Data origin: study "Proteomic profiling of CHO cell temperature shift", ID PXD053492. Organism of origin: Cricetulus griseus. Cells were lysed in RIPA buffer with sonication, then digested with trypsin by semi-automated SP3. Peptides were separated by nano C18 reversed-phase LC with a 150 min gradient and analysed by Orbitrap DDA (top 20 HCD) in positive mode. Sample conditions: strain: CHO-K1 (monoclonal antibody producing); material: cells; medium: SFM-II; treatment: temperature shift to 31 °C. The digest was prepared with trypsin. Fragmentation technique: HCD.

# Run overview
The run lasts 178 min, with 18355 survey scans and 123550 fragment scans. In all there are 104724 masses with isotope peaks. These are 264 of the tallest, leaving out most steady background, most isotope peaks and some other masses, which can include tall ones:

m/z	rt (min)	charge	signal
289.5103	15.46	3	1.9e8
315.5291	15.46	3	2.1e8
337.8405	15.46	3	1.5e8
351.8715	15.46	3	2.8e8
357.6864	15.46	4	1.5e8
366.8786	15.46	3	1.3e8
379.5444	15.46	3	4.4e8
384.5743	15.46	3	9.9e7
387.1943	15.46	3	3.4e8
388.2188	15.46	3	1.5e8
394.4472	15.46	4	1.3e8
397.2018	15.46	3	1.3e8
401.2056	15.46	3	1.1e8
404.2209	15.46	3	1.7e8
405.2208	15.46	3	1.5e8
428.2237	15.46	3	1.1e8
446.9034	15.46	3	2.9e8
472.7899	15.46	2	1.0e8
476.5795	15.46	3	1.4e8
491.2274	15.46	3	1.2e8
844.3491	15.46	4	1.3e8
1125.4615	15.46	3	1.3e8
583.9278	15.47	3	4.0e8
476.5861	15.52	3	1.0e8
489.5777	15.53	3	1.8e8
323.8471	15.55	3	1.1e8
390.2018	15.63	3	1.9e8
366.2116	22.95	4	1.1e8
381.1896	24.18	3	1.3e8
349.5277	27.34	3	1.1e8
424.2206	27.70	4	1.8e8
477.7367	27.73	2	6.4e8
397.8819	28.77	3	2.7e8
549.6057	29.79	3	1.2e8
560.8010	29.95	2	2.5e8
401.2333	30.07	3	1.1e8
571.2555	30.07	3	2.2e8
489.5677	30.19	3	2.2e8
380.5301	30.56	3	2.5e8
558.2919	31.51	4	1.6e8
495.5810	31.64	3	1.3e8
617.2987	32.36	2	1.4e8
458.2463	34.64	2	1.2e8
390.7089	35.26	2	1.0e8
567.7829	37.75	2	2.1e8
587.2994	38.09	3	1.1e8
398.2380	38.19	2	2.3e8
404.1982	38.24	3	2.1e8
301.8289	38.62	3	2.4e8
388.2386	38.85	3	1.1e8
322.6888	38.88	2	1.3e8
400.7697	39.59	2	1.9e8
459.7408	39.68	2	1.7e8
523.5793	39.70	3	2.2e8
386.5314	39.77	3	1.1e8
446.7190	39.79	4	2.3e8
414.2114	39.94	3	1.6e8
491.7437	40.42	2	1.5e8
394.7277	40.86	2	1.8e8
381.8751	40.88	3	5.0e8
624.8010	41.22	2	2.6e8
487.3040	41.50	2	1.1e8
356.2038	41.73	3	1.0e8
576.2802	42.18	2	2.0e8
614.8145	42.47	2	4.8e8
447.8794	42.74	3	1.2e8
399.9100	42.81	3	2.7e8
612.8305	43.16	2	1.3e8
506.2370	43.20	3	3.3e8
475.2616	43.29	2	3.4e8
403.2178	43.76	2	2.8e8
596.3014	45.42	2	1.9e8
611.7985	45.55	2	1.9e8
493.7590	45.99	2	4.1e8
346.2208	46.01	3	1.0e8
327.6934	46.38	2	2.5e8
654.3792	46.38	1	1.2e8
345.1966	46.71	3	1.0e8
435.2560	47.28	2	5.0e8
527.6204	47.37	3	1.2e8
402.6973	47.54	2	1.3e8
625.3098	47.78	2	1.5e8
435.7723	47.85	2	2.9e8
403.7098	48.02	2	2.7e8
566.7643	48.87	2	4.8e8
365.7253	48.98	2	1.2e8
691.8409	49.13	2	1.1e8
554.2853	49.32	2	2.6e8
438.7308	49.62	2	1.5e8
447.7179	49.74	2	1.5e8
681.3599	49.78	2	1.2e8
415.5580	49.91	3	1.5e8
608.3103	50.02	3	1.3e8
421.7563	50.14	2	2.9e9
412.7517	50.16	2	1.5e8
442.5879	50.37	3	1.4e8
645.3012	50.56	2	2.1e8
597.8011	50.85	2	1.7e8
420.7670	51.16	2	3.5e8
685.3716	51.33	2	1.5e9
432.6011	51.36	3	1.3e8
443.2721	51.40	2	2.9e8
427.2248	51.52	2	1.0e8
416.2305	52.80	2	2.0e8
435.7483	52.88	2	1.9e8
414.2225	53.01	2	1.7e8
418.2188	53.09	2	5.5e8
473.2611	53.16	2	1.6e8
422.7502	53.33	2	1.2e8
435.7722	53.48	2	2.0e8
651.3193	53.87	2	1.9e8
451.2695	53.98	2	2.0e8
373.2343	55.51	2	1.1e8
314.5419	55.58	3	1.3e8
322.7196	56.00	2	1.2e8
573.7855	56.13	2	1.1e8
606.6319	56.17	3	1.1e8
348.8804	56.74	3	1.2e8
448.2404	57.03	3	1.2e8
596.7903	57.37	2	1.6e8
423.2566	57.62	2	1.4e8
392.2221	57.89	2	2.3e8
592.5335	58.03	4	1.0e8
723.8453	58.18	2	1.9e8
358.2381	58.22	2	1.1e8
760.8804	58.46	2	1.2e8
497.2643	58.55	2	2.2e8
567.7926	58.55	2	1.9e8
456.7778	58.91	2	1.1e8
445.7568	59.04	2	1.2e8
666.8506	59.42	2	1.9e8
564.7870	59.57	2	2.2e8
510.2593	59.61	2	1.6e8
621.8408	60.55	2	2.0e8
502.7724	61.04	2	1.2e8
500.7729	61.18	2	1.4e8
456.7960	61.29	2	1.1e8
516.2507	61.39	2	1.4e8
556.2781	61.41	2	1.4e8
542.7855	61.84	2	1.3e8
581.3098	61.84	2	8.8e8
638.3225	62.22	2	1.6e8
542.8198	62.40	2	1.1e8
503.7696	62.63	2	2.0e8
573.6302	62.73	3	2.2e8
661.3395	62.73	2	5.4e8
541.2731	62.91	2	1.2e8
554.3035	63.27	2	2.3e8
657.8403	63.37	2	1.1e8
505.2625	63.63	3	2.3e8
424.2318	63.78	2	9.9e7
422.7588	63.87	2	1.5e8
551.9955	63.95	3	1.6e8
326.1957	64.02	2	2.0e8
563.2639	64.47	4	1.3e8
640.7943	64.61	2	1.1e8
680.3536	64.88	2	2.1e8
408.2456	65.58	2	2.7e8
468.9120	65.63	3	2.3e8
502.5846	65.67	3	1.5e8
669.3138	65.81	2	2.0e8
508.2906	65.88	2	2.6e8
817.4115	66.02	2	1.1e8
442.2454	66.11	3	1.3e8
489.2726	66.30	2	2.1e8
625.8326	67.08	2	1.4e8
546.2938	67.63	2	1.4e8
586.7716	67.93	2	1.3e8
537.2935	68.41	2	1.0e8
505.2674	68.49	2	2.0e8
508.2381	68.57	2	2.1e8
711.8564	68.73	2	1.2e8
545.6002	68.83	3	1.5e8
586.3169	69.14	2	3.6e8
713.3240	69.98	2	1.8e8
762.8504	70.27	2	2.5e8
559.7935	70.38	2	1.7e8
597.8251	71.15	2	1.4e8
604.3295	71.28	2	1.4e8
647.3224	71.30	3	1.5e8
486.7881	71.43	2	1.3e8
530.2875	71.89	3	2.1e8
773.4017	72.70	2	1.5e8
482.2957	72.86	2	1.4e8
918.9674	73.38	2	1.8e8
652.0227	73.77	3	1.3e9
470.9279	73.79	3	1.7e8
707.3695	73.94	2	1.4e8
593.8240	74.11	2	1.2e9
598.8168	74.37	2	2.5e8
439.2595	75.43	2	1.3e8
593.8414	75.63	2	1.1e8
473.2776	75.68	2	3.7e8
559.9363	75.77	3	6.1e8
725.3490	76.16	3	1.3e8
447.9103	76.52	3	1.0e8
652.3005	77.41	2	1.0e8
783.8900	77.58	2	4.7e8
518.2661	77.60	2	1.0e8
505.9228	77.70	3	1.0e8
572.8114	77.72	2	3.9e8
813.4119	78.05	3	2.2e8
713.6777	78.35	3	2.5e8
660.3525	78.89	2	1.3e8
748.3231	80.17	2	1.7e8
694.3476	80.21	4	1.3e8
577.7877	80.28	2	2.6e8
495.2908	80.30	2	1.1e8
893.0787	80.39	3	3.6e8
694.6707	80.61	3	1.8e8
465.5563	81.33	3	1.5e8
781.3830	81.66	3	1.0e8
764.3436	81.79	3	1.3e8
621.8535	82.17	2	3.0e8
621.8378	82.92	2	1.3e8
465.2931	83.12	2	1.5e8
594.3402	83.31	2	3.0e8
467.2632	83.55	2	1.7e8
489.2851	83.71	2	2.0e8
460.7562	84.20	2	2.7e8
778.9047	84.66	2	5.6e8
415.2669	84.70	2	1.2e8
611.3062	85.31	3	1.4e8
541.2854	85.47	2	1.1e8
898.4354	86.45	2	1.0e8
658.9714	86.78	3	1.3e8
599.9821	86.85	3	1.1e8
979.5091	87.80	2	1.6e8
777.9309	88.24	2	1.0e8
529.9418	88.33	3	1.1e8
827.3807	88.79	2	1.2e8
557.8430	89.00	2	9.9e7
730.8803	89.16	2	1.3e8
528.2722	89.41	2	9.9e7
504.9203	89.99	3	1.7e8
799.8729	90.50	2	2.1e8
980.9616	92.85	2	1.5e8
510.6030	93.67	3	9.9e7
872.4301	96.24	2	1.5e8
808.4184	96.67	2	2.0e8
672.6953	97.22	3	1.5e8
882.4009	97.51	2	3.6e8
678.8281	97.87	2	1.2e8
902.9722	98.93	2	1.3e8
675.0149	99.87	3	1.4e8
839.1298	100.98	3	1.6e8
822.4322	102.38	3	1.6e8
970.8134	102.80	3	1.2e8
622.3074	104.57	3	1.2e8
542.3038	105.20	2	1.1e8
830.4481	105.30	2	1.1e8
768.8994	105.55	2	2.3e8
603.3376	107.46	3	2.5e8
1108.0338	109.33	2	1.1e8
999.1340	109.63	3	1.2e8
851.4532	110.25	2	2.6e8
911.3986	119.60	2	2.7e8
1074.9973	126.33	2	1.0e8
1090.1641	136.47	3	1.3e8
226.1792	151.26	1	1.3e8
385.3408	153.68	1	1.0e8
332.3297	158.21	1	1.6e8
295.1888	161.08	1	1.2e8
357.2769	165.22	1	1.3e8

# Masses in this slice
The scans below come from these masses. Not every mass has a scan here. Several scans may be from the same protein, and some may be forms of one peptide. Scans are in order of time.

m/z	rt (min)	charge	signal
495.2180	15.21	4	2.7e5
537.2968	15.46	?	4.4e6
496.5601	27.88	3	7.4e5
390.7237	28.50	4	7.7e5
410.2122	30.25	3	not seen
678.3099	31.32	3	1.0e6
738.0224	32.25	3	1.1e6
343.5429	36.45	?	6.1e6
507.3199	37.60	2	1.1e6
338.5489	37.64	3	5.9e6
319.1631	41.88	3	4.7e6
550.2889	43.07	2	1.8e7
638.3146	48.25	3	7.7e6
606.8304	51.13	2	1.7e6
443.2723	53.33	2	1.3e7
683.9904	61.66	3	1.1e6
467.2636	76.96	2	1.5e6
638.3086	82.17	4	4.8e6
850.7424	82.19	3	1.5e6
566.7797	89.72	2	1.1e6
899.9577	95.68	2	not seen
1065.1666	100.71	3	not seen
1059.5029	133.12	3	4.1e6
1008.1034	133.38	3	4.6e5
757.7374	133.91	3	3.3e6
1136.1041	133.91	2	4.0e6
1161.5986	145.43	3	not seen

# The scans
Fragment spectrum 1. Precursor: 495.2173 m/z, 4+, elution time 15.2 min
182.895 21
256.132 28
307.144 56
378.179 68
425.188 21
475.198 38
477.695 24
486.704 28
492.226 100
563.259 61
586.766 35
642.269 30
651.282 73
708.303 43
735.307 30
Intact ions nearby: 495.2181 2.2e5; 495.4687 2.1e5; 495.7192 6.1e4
Candidate: HKDSASEKDSSENANAC(+57.02)K, fairly confident
Source protein: Swi5-dependent recombination DNA repair protein 1 homolog (LOC100755061, A0A8C2M753)
Fragment matches:
y4	492.226
b12^2+	651.282
y3	378.179
y5	563.259
y2	307.144
b13^2+	708.303
y4-NH3	475.198
b11^2+	586.766
b14-NH3^2+	735.307

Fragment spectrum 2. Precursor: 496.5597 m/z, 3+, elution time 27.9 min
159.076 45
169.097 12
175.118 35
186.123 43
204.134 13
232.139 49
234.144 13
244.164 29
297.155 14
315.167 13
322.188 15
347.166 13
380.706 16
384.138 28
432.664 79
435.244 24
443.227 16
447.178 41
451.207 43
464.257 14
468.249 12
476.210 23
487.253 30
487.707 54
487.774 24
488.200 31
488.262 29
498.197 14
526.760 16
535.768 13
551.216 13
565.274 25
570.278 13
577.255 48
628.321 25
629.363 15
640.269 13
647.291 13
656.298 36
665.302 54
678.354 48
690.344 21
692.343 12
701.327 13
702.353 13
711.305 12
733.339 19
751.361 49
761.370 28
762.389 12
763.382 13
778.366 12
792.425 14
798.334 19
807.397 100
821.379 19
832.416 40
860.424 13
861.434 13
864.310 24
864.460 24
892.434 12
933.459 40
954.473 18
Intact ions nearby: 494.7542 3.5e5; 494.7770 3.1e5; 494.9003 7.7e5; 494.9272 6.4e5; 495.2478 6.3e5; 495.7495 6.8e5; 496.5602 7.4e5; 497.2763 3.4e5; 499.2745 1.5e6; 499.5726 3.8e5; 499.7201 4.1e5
Candidate: SAGDSHTAALTEDGR, confident
Source protein: Regulator of chromosome condensation (Rcc1, A0A9J7JUE9)
Fragment matches:
y13^2+	665.302
y2	232.139
y5	577.255
b2	159.076
y8	832.416
y9	933.459
y13-H2O^2+	656.298
y1	175.118
y7	761.370
y4	476.210
y6	690.344
b9	798.334
y10-H2O^2+	526.760
y10^2+	535.768
y11-H2O^2+	570.278
y3	347.166

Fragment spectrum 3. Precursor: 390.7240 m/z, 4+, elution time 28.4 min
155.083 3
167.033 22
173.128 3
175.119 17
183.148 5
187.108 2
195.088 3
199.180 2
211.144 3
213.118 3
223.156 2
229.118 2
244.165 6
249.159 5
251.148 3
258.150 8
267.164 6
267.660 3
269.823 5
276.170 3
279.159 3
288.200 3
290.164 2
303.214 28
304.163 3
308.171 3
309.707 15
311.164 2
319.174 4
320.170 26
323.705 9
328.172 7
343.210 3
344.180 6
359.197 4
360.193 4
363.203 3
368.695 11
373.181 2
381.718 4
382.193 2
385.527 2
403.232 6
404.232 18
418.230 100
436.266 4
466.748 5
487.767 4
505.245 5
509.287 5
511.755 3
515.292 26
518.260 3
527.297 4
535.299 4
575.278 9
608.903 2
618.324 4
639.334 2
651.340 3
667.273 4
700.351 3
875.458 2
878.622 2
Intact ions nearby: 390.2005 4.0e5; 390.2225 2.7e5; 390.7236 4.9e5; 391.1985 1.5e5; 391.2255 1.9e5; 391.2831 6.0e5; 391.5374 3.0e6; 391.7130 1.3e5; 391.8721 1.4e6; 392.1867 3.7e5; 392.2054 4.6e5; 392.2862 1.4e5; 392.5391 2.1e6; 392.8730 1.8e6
Candidate: RRPNDPVPIPDKR, confident
Source protein: Sin3 histone deacetylase corepressor complex component SDS3 isoform X2 (Suds3, A0A9J7JPI1)
Fragment matches:
b7^2+	418.230
y2	303.214
b5^2+	320.170
y4	515.292
y1	175.119
b6^2+	368.695
y4^2+	258.150
int PI-CO	183.148
b7^3+	279.159
int PI	211.144
b5	639.334
b5-H2O^2+	311.164
Further peaks fit a co-eluting peptide: SRVPSAGDVER/3 at m/z 391.54, with y2 304.163, b3 343.210, y3 403.232, y4 518.260, y5 575.278

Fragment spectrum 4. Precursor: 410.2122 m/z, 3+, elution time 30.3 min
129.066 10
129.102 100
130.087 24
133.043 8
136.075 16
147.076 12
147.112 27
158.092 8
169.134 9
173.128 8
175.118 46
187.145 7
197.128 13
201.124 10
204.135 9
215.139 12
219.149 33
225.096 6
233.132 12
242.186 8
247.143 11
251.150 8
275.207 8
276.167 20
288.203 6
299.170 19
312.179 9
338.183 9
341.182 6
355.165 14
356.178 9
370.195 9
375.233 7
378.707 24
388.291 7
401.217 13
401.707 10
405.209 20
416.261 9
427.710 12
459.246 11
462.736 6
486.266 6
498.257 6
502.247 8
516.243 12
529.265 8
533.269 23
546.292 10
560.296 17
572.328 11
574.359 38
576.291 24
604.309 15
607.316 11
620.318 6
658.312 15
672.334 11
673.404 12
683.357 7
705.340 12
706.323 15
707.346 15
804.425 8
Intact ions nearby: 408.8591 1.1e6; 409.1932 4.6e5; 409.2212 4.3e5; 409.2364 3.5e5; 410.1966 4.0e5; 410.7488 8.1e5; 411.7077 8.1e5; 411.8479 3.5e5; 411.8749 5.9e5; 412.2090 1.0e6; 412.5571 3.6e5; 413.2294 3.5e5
Candidate: SSLHSLAQETR, confident
Source protein: Centrosomal protein 43 (Cep43, A0A9J7K3Q0)
Fragment matches:
y1	175.118
y4	533.269
y3	405.209
y2	276.167
y5	604.309
y4-NH3	516.243
a2	147.076
b6-H2O	607.316
y7	804.425
y1-NH3	158.092
y8-NH3^2+	462.736

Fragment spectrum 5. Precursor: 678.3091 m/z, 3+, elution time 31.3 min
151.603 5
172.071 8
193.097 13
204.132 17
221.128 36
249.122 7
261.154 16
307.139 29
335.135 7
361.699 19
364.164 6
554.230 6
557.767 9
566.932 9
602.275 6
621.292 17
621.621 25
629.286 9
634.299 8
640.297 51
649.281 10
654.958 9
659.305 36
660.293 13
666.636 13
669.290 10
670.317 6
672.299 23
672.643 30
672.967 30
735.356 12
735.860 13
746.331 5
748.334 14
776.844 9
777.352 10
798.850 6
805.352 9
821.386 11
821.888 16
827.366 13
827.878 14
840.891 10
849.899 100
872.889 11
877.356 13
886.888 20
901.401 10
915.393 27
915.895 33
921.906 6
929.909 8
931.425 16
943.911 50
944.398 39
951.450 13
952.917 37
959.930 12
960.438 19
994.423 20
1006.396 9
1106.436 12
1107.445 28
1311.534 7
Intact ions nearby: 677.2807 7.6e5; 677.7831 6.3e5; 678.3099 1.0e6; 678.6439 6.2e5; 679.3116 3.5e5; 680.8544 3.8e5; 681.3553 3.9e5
Candidate: no reliable match

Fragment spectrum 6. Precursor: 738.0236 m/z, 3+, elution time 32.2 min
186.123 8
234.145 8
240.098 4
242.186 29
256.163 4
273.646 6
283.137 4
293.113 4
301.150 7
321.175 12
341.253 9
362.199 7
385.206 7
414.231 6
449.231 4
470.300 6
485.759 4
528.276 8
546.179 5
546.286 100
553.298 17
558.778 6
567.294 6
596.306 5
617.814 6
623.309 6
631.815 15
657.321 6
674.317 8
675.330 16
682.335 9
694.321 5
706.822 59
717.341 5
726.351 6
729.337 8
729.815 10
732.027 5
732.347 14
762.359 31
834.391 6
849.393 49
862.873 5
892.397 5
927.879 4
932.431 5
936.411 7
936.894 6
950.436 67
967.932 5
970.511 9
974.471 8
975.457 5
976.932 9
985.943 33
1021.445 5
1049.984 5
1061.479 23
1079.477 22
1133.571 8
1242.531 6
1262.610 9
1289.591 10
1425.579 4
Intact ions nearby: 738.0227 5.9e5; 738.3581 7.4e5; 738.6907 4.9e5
Candidate: LKVEKEENYETSSEPGASSK, confident
Source protein: Swi5-dependent recombination DNA repair protein 1 homolog (LOC100755061, A0A8C2M753)
Fragment matches:
y6	546.286
y10	950.436
y9	849.393
y18^2+	985.943
y8	762.359
b2	242.186
y11-H2O	1061.479
y11	1079.477
y7	675.330
b10^2+	631.815
parent-NH3^3+	732.347
y3	321.175
b8	970.511
y18-H2O^2+	976.932
b11^2+	682.335
b10	1262.610
b3	341.253
b9	1133.571
y6-H2O	528.276
y2	234.145
y17^2+	936.411
b4	470.300
y7-H2O	657.321
y12	1242.531
y6^2+	273.646
b9^2+	567.294
b10-NH3^2+	623.309
b9-NH3^2+	558.778
parent-H2O^3+	732.027
y10-H2O	932.431
y16-H2O^2+	862.873
y19^2+	1049.984
b12-NH3^2+	717.341
b8^2+	485.759
y17-NH3^2+	927.879
y5	449.231
int YE	293.113

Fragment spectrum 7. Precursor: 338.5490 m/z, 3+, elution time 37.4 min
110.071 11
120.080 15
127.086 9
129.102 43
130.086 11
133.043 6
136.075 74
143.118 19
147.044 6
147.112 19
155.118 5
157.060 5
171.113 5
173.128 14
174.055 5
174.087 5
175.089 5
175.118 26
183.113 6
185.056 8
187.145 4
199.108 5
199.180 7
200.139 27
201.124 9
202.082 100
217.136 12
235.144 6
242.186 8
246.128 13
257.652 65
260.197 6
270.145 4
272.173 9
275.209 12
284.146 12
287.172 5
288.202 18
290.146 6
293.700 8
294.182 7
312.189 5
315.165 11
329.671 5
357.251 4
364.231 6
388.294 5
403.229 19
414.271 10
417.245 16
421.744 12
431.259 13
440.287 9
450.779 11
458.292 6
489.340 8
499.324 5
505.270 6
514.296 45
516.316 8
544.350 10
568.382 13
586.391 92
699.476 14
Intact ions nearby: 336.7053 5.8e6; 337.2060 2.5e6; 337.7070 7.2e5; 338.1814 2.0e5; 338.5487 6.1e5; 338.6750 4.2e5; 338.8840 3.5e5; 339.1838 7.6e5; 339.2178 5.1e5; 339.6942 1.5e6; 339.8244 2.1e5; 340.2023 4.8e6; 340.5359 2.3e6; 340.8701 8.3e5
Candidate: ISNIPTIKK, confident
Source protein: Glutathione S-transferase (LOC100753254, G3I5H1)
Fragment matches:
y5	586.391
y1-H2O	129.102
y1	147.112
y6	699.476
a2	173.128
y5-H2O	568.382
y2	275.209
y1-NH3	130.086
y8^2+	450.779
b3	315.165
b2	201.124
int PTIK	440.287
y5^2+	293.700
y4	489.340
int IPT-H2O	294.182
b2-H2O	183.113
a3	287.172
y3	388.294
int IPT	312.189

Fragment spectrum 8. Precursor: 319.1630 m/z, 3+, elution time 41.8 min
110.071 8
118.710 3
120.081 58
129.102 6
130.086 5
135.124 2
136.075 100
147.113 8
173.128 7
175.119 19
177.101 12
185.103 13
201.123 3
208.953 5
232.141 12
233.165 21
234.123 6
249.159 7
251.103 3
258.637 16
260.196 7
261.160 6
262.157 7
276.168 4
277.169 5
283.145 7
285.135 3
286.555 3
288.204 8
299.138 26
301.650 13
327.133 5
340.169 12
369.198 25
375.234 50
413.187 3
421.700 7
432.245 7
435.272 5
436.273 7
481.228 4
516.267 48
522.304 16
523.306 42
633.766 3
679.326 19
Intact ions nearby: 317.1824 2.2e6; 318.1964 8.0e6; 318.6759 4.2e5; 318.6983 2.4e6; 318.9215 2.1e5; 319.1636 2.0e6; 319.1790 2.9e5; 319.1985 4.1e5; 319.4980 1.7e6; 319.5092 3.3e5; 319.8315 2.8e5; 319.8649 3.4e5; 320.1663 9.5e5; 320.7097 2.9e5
Candidate: LYYFHGR, confident
Source protein: Glutathione S-transferase (LOC100753254, G3I5H1)
Fragment matches:
immonium Y	136.075
immonium F	120.081
y4	516.267
int YY-CO	299.138
y3	369.198
y1	175.119
y5	679.326
y4^2+	258.637
y3^2+	185.103
y2	232.141
y5^2+	340.169
immonium H	110.071
a2	249.159
y6^2+	421.700
int YY	327.133
y6-NH3^2+	413.187
int FH	285.135

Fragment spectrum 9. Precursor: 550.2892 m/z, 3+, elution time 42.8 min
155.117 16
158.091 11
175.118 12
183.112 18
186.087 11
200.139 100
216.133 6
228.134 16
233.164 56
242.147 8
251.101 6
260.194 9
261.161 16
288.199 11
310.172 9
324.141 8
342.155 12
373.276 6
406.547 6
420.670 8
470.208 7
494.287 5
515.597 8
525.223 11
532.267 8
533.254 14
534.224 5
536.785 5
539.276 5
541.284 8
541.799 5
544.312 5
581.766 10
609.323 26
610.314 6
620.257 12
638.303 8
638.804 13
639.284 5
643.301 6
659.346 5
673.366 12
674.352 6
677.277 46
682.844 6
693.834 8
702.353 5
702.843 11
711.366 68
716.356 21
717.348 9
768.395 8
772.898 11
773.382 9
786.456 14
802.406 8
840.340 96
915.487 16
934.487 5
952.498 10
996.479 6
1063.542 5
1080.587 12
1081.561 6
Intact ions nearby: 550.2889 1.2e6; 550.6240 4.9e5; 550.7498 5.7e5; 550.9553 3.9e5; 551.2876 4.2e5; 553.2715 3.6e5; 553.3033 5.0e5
Candidate: NIGFHQEQGHQLLK, fairly confident
Source protein: Thiopurine S-methyltransferase (Tpmt, A0A8C2LC84)
Fragment matches:
a2	200.139
y12^2+	711.366
y10^2+	609.323
b2	228.134
b11^2+	638.804
int GFH	342.155
y9	1080.587
y12-NH3^2+	702.843
y2	260.194
y11^2+	682.844
y11-NH3^2+	674.352
y3	373.276
y12-H2O^2+	702.353
y9-NH3	1063.542

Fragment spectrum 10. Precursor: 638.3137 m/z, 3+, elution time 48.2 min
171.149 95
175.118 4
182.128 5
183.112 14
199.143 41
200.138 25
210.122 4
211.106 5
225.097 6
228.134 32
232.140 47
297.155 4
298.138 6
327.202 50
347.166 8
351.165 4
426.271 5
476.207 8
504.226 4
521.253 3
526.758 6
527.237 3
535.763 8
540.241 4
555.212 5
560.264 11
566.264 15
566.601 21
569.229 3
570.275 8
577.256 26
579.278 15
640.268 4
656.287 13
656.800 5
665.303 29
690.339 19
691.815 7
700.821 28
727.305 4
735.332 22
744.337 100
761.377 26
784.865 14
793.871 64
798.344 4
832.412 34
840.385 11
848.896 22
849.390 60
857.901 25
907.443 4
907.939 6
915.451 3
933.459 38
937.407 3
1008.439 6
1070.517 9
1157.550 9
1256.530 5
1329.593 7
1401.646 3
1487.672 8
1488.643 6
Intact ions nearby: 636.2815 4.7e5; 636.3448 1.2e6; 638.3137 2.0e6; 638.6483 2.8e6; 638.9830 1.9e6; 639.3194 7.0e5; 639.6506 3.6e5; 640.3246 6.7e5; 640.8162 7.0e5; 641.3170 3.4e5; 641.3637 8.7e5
Against scan 2, the neutral mass is about 425.26 Da heavier. The peaks in common include that scan's y4, y5, y6, y7, y8, y9, y10^2+ and y13^2+.
Candidate: VVQVSAGDSHTAALTEDGR, confident
Source protein: Regulator of chromosome condensation (Rcc1, A0A9J7JUE9)
Fragment matches:
y15^2+	744.337
a2	171.149
y16^2+	793.871
y17-NH3^2+	849.390
b3	327.202
y2	232.140
b2	199.143
y9	933.459
y8	832.412
int VQ	228.134
y13^2+	665.303
y14^2+	700.821
y5	577.256
y7	761.377
y17^2+	857.901
int VQ-CO	200.138
y17-H2O^2+	848.896
y15-H2O^2+	735.332
y6	690.339
y11^2+	579.278
y16-H2O^2+	784.865
y10	1070.517
y11	1157.550
y11-H2O^2+	570.275
y10^2+	535.763
y3	347.166
y4	476.207
y15	1487.672
y13	1329.593
y14-H2O^2+	691.815
y10-H2O^2+	526.758
int SH	225.097
b4	426.271
y1	175.118
y9-H2O	915.451

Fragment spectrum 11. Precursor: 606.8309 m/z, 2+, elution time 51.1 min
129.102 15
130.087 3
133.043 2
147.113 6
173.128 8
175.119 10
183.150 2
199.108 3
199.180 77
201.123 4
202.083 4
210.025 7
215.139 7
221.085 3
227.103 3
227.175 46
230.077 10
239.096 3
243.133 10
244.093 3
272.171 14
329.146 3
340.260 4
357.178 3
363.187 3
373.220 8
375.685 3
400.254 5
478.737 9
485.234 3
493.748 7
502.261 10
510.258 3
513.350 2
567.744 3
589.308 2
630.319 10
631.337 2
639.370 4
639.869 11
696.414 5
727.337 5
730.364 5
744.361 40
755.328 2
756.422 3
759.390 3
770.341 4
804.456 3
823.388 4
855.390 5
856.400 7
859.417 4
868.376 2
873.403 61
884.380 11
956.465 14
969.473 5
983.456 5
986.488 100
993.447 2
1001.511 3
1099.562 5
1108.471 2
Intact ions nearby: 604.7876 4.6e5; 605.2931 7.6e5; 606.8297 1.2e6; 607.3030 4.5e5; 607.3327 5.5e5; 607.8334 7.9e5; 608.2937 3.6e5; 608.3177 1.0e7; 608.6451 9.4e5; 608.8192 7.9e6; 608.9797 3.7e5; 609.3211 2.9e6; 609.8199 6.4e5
Candidate: LIIENQETPR, confident
Source protein: Complex 1 LYR protein containing protein (Lyrm4, A0A061I9L9)
Fragment matches:
y8	986.488
a2	199.180
y7	873.403
b2	227.175
y6	744.361
y2	272.171
y5	630.319
y4	502.261
int IE	243.133
y1	175.119
y3	373.220
int IE-CO	215.139
y8^2+	493.748
y7-H2O	855.390
y6-NH3	727.337
y9	1099.562
b3	340.260
int EN	244.093
y4-NH3	485.234
int TP	199.108
int IEN	357.178
Further peaks fit a co-eluting peptide: NDVNMEFSEK/2 at m/z 606.76, with y1 147.113, b2 230.077, b3 329.146, y3 363.187, y4 510.258, y6 770.341, y7 884.380

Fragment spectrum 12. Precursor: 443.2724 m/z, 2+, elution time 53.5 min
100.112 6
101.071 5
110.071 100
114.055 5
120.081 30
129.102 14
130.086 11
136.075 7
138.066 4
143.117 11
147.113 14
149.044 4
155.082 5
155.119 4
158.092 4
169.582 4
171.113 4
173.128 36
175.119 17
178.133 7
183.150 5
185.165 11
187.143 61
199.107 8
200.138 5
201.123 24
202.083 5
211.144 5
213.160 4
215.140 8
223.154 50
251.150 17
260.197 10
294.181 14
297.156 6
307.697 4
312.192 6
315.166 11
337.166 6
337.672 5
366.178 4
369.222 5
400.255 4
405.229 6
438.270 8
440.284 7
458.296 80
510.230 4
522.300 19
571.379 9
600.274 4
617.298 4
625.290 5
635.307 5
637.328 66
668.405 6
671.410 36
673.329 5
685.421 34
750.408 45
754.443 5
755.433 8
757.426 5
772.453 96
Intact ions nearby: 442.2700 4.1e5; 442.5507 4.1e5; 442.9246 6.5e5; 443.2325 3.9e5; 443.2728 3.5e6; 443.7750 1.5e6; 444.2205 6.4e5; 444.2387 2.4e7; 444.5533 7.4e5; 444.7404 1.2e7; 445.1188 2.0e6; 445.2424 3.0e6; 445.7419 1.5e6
Relative to scan 7, the neutral mass is about 128.09 Da lighter. The peaks in common include that scan's b2, b3 and y1. Moved by the same mass: scan 7's y3 to 260.197 (y2 here), y5 to 458.296 (y4 here), y6 to 571.379 (y5 here).
Candidate: ISNIPTIK, confident
Source protein: Glutathione S-transferase (LOC100753254, G3I5H1)
Fragment matches:
y7	772.453
y4	458.296
a2	173.128
y6	685.421
b2	201.123
y1	147.113
y1-H2O	129.102
int IPT-H2O	294.181
y1-NH3	130.086
b3	315.166
y2	260.197
y5	571.379
y7-NH3	755.433
y4-H2O	440.284
b3-H2O	297.156
int IPT	312.192
y7-H2O	754.443

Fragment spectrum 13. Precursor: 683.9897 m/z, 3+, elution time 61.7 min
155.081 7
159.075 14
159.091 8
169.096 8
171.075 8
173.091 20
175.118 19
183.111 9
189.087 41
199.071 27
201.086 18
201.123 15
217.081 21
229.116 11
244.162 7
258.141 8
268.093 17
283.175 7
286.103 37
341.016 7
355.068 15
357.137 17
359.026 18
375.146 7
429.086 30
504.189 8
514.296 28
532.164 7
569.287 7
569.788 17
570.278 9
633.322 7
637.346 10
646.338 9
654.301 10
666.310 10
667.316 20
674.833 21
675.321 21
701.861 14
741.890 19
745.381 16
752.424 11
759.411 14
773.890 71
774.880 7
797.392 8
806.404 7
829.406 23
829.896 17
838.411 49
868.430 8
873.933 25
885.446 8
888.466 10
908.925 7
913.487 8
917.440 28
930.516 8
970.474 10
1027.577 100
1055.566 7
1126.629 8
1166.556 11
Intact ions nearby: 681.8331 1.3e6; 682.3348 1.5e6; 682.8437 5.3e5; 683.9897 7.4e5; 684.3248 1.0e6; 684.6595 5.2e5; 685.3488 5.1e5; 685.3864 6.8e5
Candidate: DTSAEGSEM(+15.99)VPGKVELQEK, confident
Source protein: Regulator of chromosome condensation (Rcc1, A0A9J7JUE9)
Fragment matches:
y9	1027.577
y14^2+	773.890
y15^2+	838.411
a2	189.087
b3-H2O	286.103
y17^2+	917.440
y9^2+	514.296
b2-H2O	199.071
y16^2+	873.933
y15-H2O^2+	829.406
b2	217.081
int AE-CO	173.091
y14-CH4SO^2+	741.890
int AE	201.086
b4-H2O	357.137
y15-NH3^2+	829.896
y13^2+	745.381
int VE-CO	201.123
y12^2+	701.861
int SA	159.075
int VE	229.116
y11^2+	637.346
y5	646.338
y2-H2O	258.141
y10	1126.629
y8-NH3	913.487
y8	930.516
b5	504.189
y17-CH4SO^2+	885.446
b4	375.146
int PGK	283.175
y17-NH3^2+	908.925
int PG	155.081

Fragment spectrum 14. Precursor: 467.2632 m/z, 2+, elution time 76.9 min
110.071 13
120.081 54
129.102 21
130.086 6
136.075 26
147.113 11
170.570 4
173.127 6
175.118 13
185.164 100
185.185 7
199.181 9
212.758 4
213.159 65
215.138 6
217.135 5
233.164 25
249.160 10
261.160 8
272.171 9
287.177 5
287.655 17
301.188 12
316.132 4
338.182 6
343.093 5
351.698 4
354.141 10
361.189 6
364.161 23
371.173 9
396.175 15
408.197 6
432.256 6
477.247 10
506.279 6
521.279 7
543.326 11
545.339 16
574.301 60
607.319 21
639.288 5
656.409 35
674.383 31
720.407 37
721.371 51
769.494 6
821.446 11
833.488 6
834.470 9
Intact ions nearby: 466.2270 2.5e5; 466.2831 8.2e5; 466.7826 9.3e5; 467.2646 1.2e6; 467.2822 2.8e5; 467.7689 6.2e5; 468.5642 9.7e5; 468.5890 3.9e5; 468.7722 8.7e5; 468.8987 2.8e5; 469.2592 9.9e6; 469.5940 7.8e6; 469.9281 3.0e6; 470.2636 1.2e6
Candidate: VLFPLC(+57.02)GK, confident
Source protein: Thiopurine S-methyltransferase (Tpmt, A0A8C2LC84)
Fragment matches:
a2	185.164
b2	213.159
y5	574.301
immonium F	120.081
y6	721.371
int LF-CO	233.164
y3	364.161
y1-H2O	129.102
y5^2+	287.655
y1	147.113
y4	477.247
int PLC(+57.02)	371.173
int LF	261.160
y1-NH3	130.086
y6^2+	361.189

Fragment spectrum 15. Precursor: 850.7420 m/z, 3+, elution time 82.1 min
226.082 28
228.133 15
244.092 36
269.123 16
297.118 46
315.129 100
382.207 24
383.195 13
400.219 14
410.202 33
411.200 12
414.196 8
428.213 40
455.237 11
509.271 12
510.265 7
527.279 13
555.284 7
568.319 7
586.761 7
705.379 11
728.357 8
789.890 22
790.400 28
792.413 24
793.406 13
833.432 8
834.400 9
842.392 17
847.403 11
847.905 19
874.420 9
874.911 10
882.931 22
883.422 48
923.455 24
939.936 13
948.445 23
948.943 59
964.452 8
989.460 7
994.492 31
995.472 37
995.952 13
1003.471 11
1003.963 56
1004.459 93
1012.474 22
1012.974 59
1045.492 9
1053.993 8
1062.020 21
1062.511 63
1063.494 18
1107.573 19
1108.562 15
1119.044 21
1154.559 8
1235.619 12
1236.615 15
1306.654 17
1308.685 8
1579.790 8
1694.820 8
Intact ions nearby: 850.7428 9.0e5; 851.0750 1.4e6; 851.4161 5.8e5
Candidate: ENALVQMADGSQAQLAMSHLNGHK, confident
Source protein: Polypyrimidine tract-binding protein 1 (LOC113838085, A0A8C2LBW3)
Fragment matches:
b3	315.129
y19-NH3^2+ M+1	1004.459
y19-NH3^2+	1003.963
b3-H2O	297.118
b4	428.213
b2	244.092
b4-H2O	410.202
y9	994.492
b2-H2O	226.082
y8	923.455
y7	792.413
y18^2+	948.445
y19^2+	1012.474
y15^2+	789.890
y17^2+	882.931
y20^2+	1062.020
y10	1107.573
y16^2+ M+1	847.905
y12	1306.654
int VQ	228.133
y11 M+1	1236.615
a4	400.219
y18-NH3^2+	939.936
b5	527.279
y11	1235.619
b5-H2O	509.271
y6	705.379
y16^2+	847.403
y4	455.237
y19-H2O^2+	1003.471
y17-NH3^2+	874.420
b5-NH3	510.265
y5	568.319

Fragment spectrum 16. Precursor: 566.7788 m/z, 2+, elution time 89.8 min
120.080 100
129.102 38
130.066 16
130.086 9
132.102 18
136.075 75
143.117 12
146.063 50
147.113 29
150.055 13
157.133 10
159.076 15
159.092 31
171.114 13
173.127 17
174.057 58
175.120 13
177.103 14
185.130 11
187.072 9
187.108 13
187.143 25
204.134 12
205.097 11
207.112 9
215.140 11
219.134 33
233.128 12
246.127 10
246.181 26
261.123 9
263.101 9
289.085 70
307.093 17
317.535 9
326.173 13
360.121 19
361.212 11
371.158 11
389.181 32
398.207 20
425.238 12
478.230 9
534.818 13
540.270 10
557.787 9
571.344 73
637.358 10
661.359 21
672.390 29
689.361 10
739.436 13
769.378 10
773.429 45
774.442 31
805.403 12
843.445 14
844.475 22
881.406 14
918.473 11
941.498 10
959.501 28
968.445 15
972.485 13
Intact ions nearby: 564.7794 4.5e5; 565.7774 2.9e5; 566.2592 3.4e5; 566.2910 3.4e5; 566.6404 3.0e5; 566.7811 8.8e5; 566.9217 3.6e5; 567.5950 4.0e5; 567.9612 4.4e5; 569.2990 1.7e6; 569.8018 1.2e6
Candidate: (+42.01)-MDATTPLDVK, confident
Source protein: Thiopurine S-methyltransferase (Tpmt, A0A8C2LC84)
Fragment matches:
y5	571.344
b2	289.085
b1	174.057
a1	146.063
y1-H2O	129.102
y1	147.113
y6	672.390
y9	959.501
y2	246.181
y8	844.475
b3	360.121
b9-H2O	968.445
int PLD	326.173
int PLDV	425.238
y9-H2O	941.498
y1-NH3	130.086

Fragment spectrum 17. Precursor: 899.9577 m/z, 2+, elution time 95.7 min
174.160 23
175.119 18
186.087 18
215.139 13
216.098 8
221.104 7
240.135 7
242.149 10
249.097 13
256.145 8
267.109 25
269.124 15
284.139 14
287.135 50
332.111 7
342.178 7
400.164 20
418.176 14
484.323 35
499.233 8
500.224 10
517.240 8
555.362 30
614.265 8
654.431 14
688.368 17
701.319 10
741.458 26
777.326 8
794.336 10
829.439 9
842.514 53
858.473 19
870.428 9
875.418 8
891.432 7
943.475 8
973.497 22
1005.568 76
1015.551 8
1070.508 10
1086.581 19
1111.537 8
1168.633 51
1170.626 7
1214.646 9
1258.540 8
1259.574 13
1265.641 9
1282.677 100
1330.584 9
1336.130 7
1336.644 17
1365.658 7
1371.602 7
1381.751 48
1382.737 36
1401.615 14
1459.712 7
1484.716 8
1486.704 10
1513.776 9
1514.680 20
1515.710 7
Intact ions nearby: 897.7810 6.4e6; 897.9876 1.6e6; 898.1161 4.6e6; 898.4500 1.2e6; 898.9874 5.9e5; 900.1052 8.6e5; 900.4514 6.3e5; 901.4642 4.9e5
Candidate: ANTMVNYYTSVAPVLR, confident
Source protein: Polypyrimidine tract-binding protein 1 (LOC113838085, A0A8C2LBW3)
Fragment matches:
y11	1282.677
y9	1005.568
y8	842.514
y10	1168.633
b3	287.135
y12	1381.751
y4	484.323
y5	555.362
y7	741.458
b4-H2O	400.164
b2	186.087
y1	175.119
b3-H2O	269.124
b4	418.176
y6	654.431
b5-NH3	500.224
y11-NH3	1265.641
b5	517.240
int NT	216.098
b6-NH3	614.265
b7-NH3	777.326
b5-H2O	499.233

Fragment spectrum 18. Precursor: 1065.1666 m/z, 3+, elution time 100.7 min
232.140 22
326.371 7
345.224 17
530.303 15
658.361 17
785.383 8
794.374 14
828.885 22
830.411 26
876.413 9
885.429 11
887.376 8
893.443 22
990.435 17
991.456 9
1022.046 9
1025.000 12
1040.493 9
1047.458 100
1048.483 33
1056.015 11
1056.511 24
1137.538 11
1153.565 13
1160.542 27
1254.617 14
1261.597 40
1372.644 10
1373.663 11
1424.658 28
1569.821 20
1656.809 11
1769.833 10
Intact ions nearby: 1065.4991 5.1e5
Candidate: VASGNDHLVM(+15.99)LTTEGDLYTLGC(+57.02)GDQGQLGR, confident
Source protein: Regulator of chromosome condensation (Rcc1, A0A9J7JUE9)
Fragment matches:
y10	1047.458
y12	1261.597
y13	1424.658
y11	1160.542
y8	830.411
b16^2+	828.885
b9	893.443
y2	232.140
y9	990.435
y3	345.224
y6	658.361
y5	530.303
b8	794.374
b12	1254.617
b11	1153.565
b17^2+	885.429
b17	1769.833
b10	1040.493
b9-NH3	876.413

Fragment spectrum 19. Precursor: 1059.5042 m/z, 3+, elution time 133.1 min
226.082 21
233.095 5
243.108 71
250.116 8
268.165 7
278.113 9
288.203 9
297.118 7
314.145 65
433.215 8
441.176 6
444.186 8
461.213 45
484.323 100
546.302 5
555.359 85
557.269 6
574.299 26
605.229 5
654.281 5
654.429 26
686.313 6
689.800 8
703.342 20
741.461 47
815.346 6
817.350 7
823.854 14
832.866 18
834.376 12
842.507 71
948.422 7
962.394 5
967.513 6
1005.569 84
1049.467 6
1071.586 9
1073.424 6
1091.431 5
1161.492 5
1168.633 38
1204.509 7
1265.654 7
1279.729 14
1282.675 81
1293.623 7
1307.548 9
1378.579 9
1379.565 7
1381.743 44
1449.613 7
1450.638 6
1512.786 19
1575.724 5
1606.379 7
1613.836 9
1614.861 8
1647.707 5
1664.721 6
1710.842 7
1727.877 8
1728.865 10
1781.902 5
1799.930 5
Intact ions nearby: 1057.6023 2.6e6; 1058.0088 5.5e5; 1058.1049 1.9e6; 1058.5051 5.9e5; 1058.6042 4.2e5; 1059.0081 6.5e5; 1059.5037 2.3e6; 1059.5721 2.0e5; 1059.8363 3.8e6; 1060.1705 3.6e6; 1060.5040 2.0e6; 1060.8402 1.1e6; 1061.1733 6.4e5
Against scan 17, the neutral mass is about 1377.59 Da heavier. Shared peaks include that scan's y5, y6, y7, y8, y9, y10, y11 and y12. Moved by the same mass: that scan's b3 to 1664.721 (b15 here).
Candidate: NQAFIEMNTEEAANTMVNYYTSVAPVLR, confident
Source protein: Polypyrimidine tract-binding protein 1 (LOC113838085, A0A8C2LBW3)
Fragment matches:
y4	484.323
y5	555.359
y9	1005.569
y11	1282.675
b2	243.108
y8	842.507
b3	314.145
y7	741.461
b4	461.213
y12	1381.743
y10	1168.633
y6	654.429
b5	574.299
b2-NH3	226.082
b6	703.342
y13	1512.786
b7	834.376
y14	1613.836
b11	1307.548
b12	1378.579
int NY	278.113
y2	288.203
int NY-CO	250.116
y15	1727.877
b4-NH3	444.186
a4	433.215
b3-NH3	297.118
int VAP	268.165
y11-NH3	1265.654
b7-NH3	817.350
y15-NH3	1710.842
b8	948.422
b9	1049.467
b5-NH3	557.269
b6-NH3	686.313
b15	1664.721
int NYY	441.176
b10-NH3	1161.492
int TM	233.095
a5	546.302
b15-NH3	1647.707

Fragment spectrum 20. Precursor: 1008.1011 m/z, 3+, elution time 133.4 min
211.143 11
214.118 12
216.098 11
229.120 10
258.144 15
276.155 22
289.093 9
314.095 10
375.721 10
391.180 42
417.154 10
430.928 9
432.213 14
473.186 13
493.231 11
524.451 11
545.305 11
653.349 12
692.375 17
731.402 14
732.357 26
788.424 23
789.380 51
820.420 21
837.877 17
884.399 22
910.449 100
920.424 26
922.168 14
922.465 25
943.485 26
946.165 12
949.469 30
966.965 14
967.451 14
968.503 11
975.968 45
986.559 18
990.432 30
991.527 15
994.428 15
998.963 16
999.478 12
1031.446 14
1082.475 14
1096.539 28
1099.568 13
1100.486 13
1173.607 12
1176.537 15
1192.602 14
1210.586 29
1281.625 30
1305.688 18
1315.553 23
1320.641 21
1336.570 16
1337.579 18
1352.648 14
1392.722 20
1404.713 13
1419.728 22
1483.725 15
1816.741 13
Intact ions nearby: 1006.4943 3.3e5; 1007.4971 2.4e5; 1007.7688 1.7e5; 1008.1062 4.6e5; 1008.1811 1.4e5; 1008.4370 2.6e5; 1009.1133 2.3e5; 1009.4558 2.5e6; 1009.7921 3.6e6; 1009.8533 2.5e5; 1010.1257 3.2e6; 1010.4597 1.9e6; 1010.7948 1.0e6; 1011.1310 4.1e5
Candidate: DSEPDSQDLLDLEDIC(+57.02)QQMGPMIDEK via the M+1 peak, fairly confident
Source protein: Signal transducing adapter molecule 2 isoform X1 (Stam2, A0A9J7JU78)
Fragment matches:
y7	789.380
y3	391.180
y8	920.424
y6	732.357
y2	276.155
y11 M+1	1337.579
y11	1336.570
y10	1176.537
y2-H2O	258.144
b10-H2O	1082.475
y9-NH3	1031.446
int DLED	473.186
b10	1100.486
b3-H2O	314.095
int C(+57.02)QQ	417.154

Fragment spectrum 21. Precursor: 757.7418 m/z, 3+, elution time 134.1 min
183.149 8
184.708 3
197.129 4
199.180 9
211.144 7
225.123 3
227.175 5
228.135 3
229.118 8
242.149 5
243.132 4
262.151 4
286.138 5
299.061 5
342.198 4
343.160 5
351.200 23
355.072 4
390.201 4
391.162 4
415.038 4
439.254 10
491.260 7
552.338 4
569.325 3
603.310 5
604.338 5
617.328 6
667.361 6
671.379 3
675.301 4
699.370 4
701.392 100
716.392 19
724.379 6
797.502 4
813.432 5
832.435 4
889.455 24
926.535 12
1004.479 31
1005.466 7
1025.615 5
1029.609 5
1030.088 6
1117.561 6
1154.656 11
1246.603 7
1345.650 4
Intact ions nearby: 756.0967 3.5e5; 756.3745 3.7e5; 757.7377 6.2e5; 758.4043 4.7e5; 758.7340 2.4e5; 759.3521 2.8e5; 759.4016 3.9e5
Candidate: LLFDQVPLVEIDGMPLTQSR, fairly confident
Source protein: Glutathione S-transferase (LOC100753254, G3I5H1)
Fragment matches:
y6	701.392
y9	1004.479
y8	889.455
y6^2+	351.200
b6	716.392
b8	926.535
b10	1154.656
int PLVE	439.254
a2	199.180
int PL-CO	183.149
int VE	229.118
y4	491.260
int PL	211.144
y11	1246.603
y10	1117.561
b5	617.328
int PLVEID	667.361
y5	604.338
b9	1025.615
int DQV	343.160
b2	227.175
int IDG	286.138
y2	262.151
y6-H2O^2+	342.198
y7	832.435
int PLVEI	552.338
int FDQ	391.162
int EI	243.132
b6-NH3	699.370
int VP	197.129
int EI-H2O	225.123
int QV	228.135

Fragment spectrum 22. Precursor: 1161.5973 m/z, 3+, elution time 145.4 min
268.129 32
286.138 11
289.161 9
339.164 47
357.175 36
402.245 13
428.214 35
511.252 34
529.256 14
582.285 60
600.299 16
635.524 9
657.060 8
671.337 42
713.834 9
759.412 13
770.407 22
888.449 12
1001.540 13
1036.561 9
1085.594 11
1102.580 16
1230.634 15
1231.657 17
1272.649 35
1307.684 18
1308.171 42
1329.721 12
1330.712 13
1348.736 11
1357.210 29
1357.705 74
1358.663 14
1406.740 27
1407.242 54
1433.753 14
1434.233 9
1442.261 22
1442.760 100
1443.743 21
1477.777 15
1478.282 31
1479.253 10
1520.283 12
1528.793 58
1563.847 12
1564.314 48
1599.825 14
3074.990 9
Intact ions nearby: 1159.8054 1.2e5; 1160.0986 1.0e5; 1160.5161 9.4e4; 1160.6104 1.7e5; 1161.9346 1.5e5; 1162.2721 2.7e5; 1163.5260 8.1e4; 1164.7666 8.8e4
Candidate: (+42.01)-AATAATAAVVAEEDTELRDLLVQTLENSGVLNR, confident
Source protein: Centrosomal protein 43 (Cep43, A0A9J7K3Q0)
Fragment matches:
y24^2+ M+1	1357.705
b7-H2O	582.285
y25^2+ M+1	1407.242
b4-H2O	339.164
b8	671.337
b4	357.175
b5	428.214
b6-H2O	511.252
b3-H2O	268.129
y27^2+ M+1	1478.282
y24^2+	1357.210
y25^2+	1406.740
b9	770.407
y26^2+	1442.261
y23^2+	1307.684
b7	600.299
y10	1102.580
y27^2+	1477.777
y11	1230.634
b6	529.256
y26-NH3^2+	1433.753
y3	402.245
y7	759.412
y9	1001.540
y8	888.449
y12	1329.721
y19^2+	1085.594
b3	286.138
y2	289.161

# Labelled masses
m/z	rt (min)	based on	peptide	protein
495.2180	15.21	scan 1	HKDSASEKDSSENANAC(+57.02)K	Swi5-dependent recombination DNA repair protein 1 homolog (A0A8C2M753)
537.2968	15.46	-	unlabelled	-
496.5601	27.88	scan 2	SAGDSHTAALTEDGR	Rcc1
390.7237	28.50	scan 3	RRPNDPVPIPDKR	Suds3
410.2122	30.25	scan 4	SSLHSLAQETR	Cep43
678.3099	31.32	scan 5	unlabelled	-
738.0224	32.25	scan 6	LKVEKEENYETSSEPGASSK	Swi5-dependent recombination DNA repair protein 1 homolog (A0A8C2M753)
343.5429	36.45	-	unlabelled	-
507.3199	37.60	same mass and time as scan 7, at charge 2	ISNIPTIKK	Glutathione S-transferase (G3I5H1)
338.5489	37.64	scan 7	ISNIPTIKK	Glutathione S-transferase (G3I5H1)
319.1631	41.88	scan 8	LYYFHGR	Glutathione S-transferase (G3I5H1)
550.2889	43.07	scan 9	NIGFHQEQGHQLLK	Tpmt
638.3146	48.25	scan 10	VVQVSAGDSHTAALTEDGR	Rcc1
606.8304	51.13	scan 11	LIIENQETPR	Lyrm4
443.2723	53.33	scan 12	ISNIPTIK	Glutathione S-transferase (G3I5H1)
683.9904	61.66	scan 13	DTSAEGSEM(+15.99)VPGKVELQEK	Rcc1
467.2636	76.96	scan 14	VLFPLC(+57.02)GK	Tpmt
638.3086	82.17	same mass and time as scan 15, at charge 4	ENALVQMADGSQAQLAMSHLNGHK	Polypyrimidine tract-binding protein 1 (A0A8C2LBW3)
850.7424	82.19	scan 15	ENALVQMADGSQAQLAMSHLNGHK	Polypyrimidine tract-binding protein 1 (A0A8C2LBW3)
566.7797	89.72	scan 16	(+42.01)-MDATTPLDVK	Tpmt
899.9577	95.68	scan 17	ANTMVNYYTSVAPVLR	Polypyrimidine tract-binding protein 1 (A0A8C2LBW3)
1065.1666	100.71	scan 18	VASGNDHLVM(+15.99)LTTEGDLYTLGC(+57.02)GDQGQLGR	Rcc1
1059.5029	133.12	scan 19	NQAFIEMNTEEAANTMVNYYTSVAPVLR	Polypyrimidine tract-binding protein 1 (A0A8C2LBW3)
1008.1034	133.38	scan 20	DSEPDSQDLLDLEDIC(+57.02)QQMGPMIDEK via the M+1 peak	Stam2
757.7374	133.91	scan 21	LLFDQVPLVEIDGMPLTQSR	Glutathione S-transferase (G3I5H1)
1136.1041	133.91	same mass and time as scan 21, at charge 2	LLFDQVPLVEIDGMPLTQSR	Glutathione S-transferase (G3I5H1)
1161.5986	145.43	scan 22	(+42.01)-AATAATAAVVAEEDTELRDLLVQTLENSGVLNR	Cep43

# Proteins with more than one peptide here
- Scans 1 and 6: 2 peptides of Swi5-dependent recombination DNA repair protein 1 homolog (LOC100755061, A0A8C2M753). These scans cover residues 208-227 and 240-257 of its 375 residues.
- Scans 2, 10, 13 and 18: 4 peptides of Regulator of chromosome condensation (Rcc1, A0A9J7JUE9). These scans cover residues 148-185 and 223-252 of its 467 residues.
- Scans 4 and 22: 2 peptides of Centrosomal protein 43 (Cep43, A0A9J7K3Q0). These scans cover residues 2-34 and 217-227 of its 401 residues.
- Scans 7, 8, 12 and 21: 4 peptides of Glutathione S-transferase (LOC100753254, G3I5H1). These scans cover residues 7-13, 50-69 and 188-196 of its 222 residues.
- Scans 9, 14 and 16: 3 peptides of Thiopurine S-methyltransferase (Tpmt, A0A8C2LC84). These scans cover residues 1-10, 36-49 and 64-71 of its 244 residues.
- Scans 15, 17 and 19: 3 peptides of Polypyrimidine tract-binding protein 1 (LOC113838085, A0A8C2LBW3). These scans cover residues 94-121 and 399-422 of its 555 residues.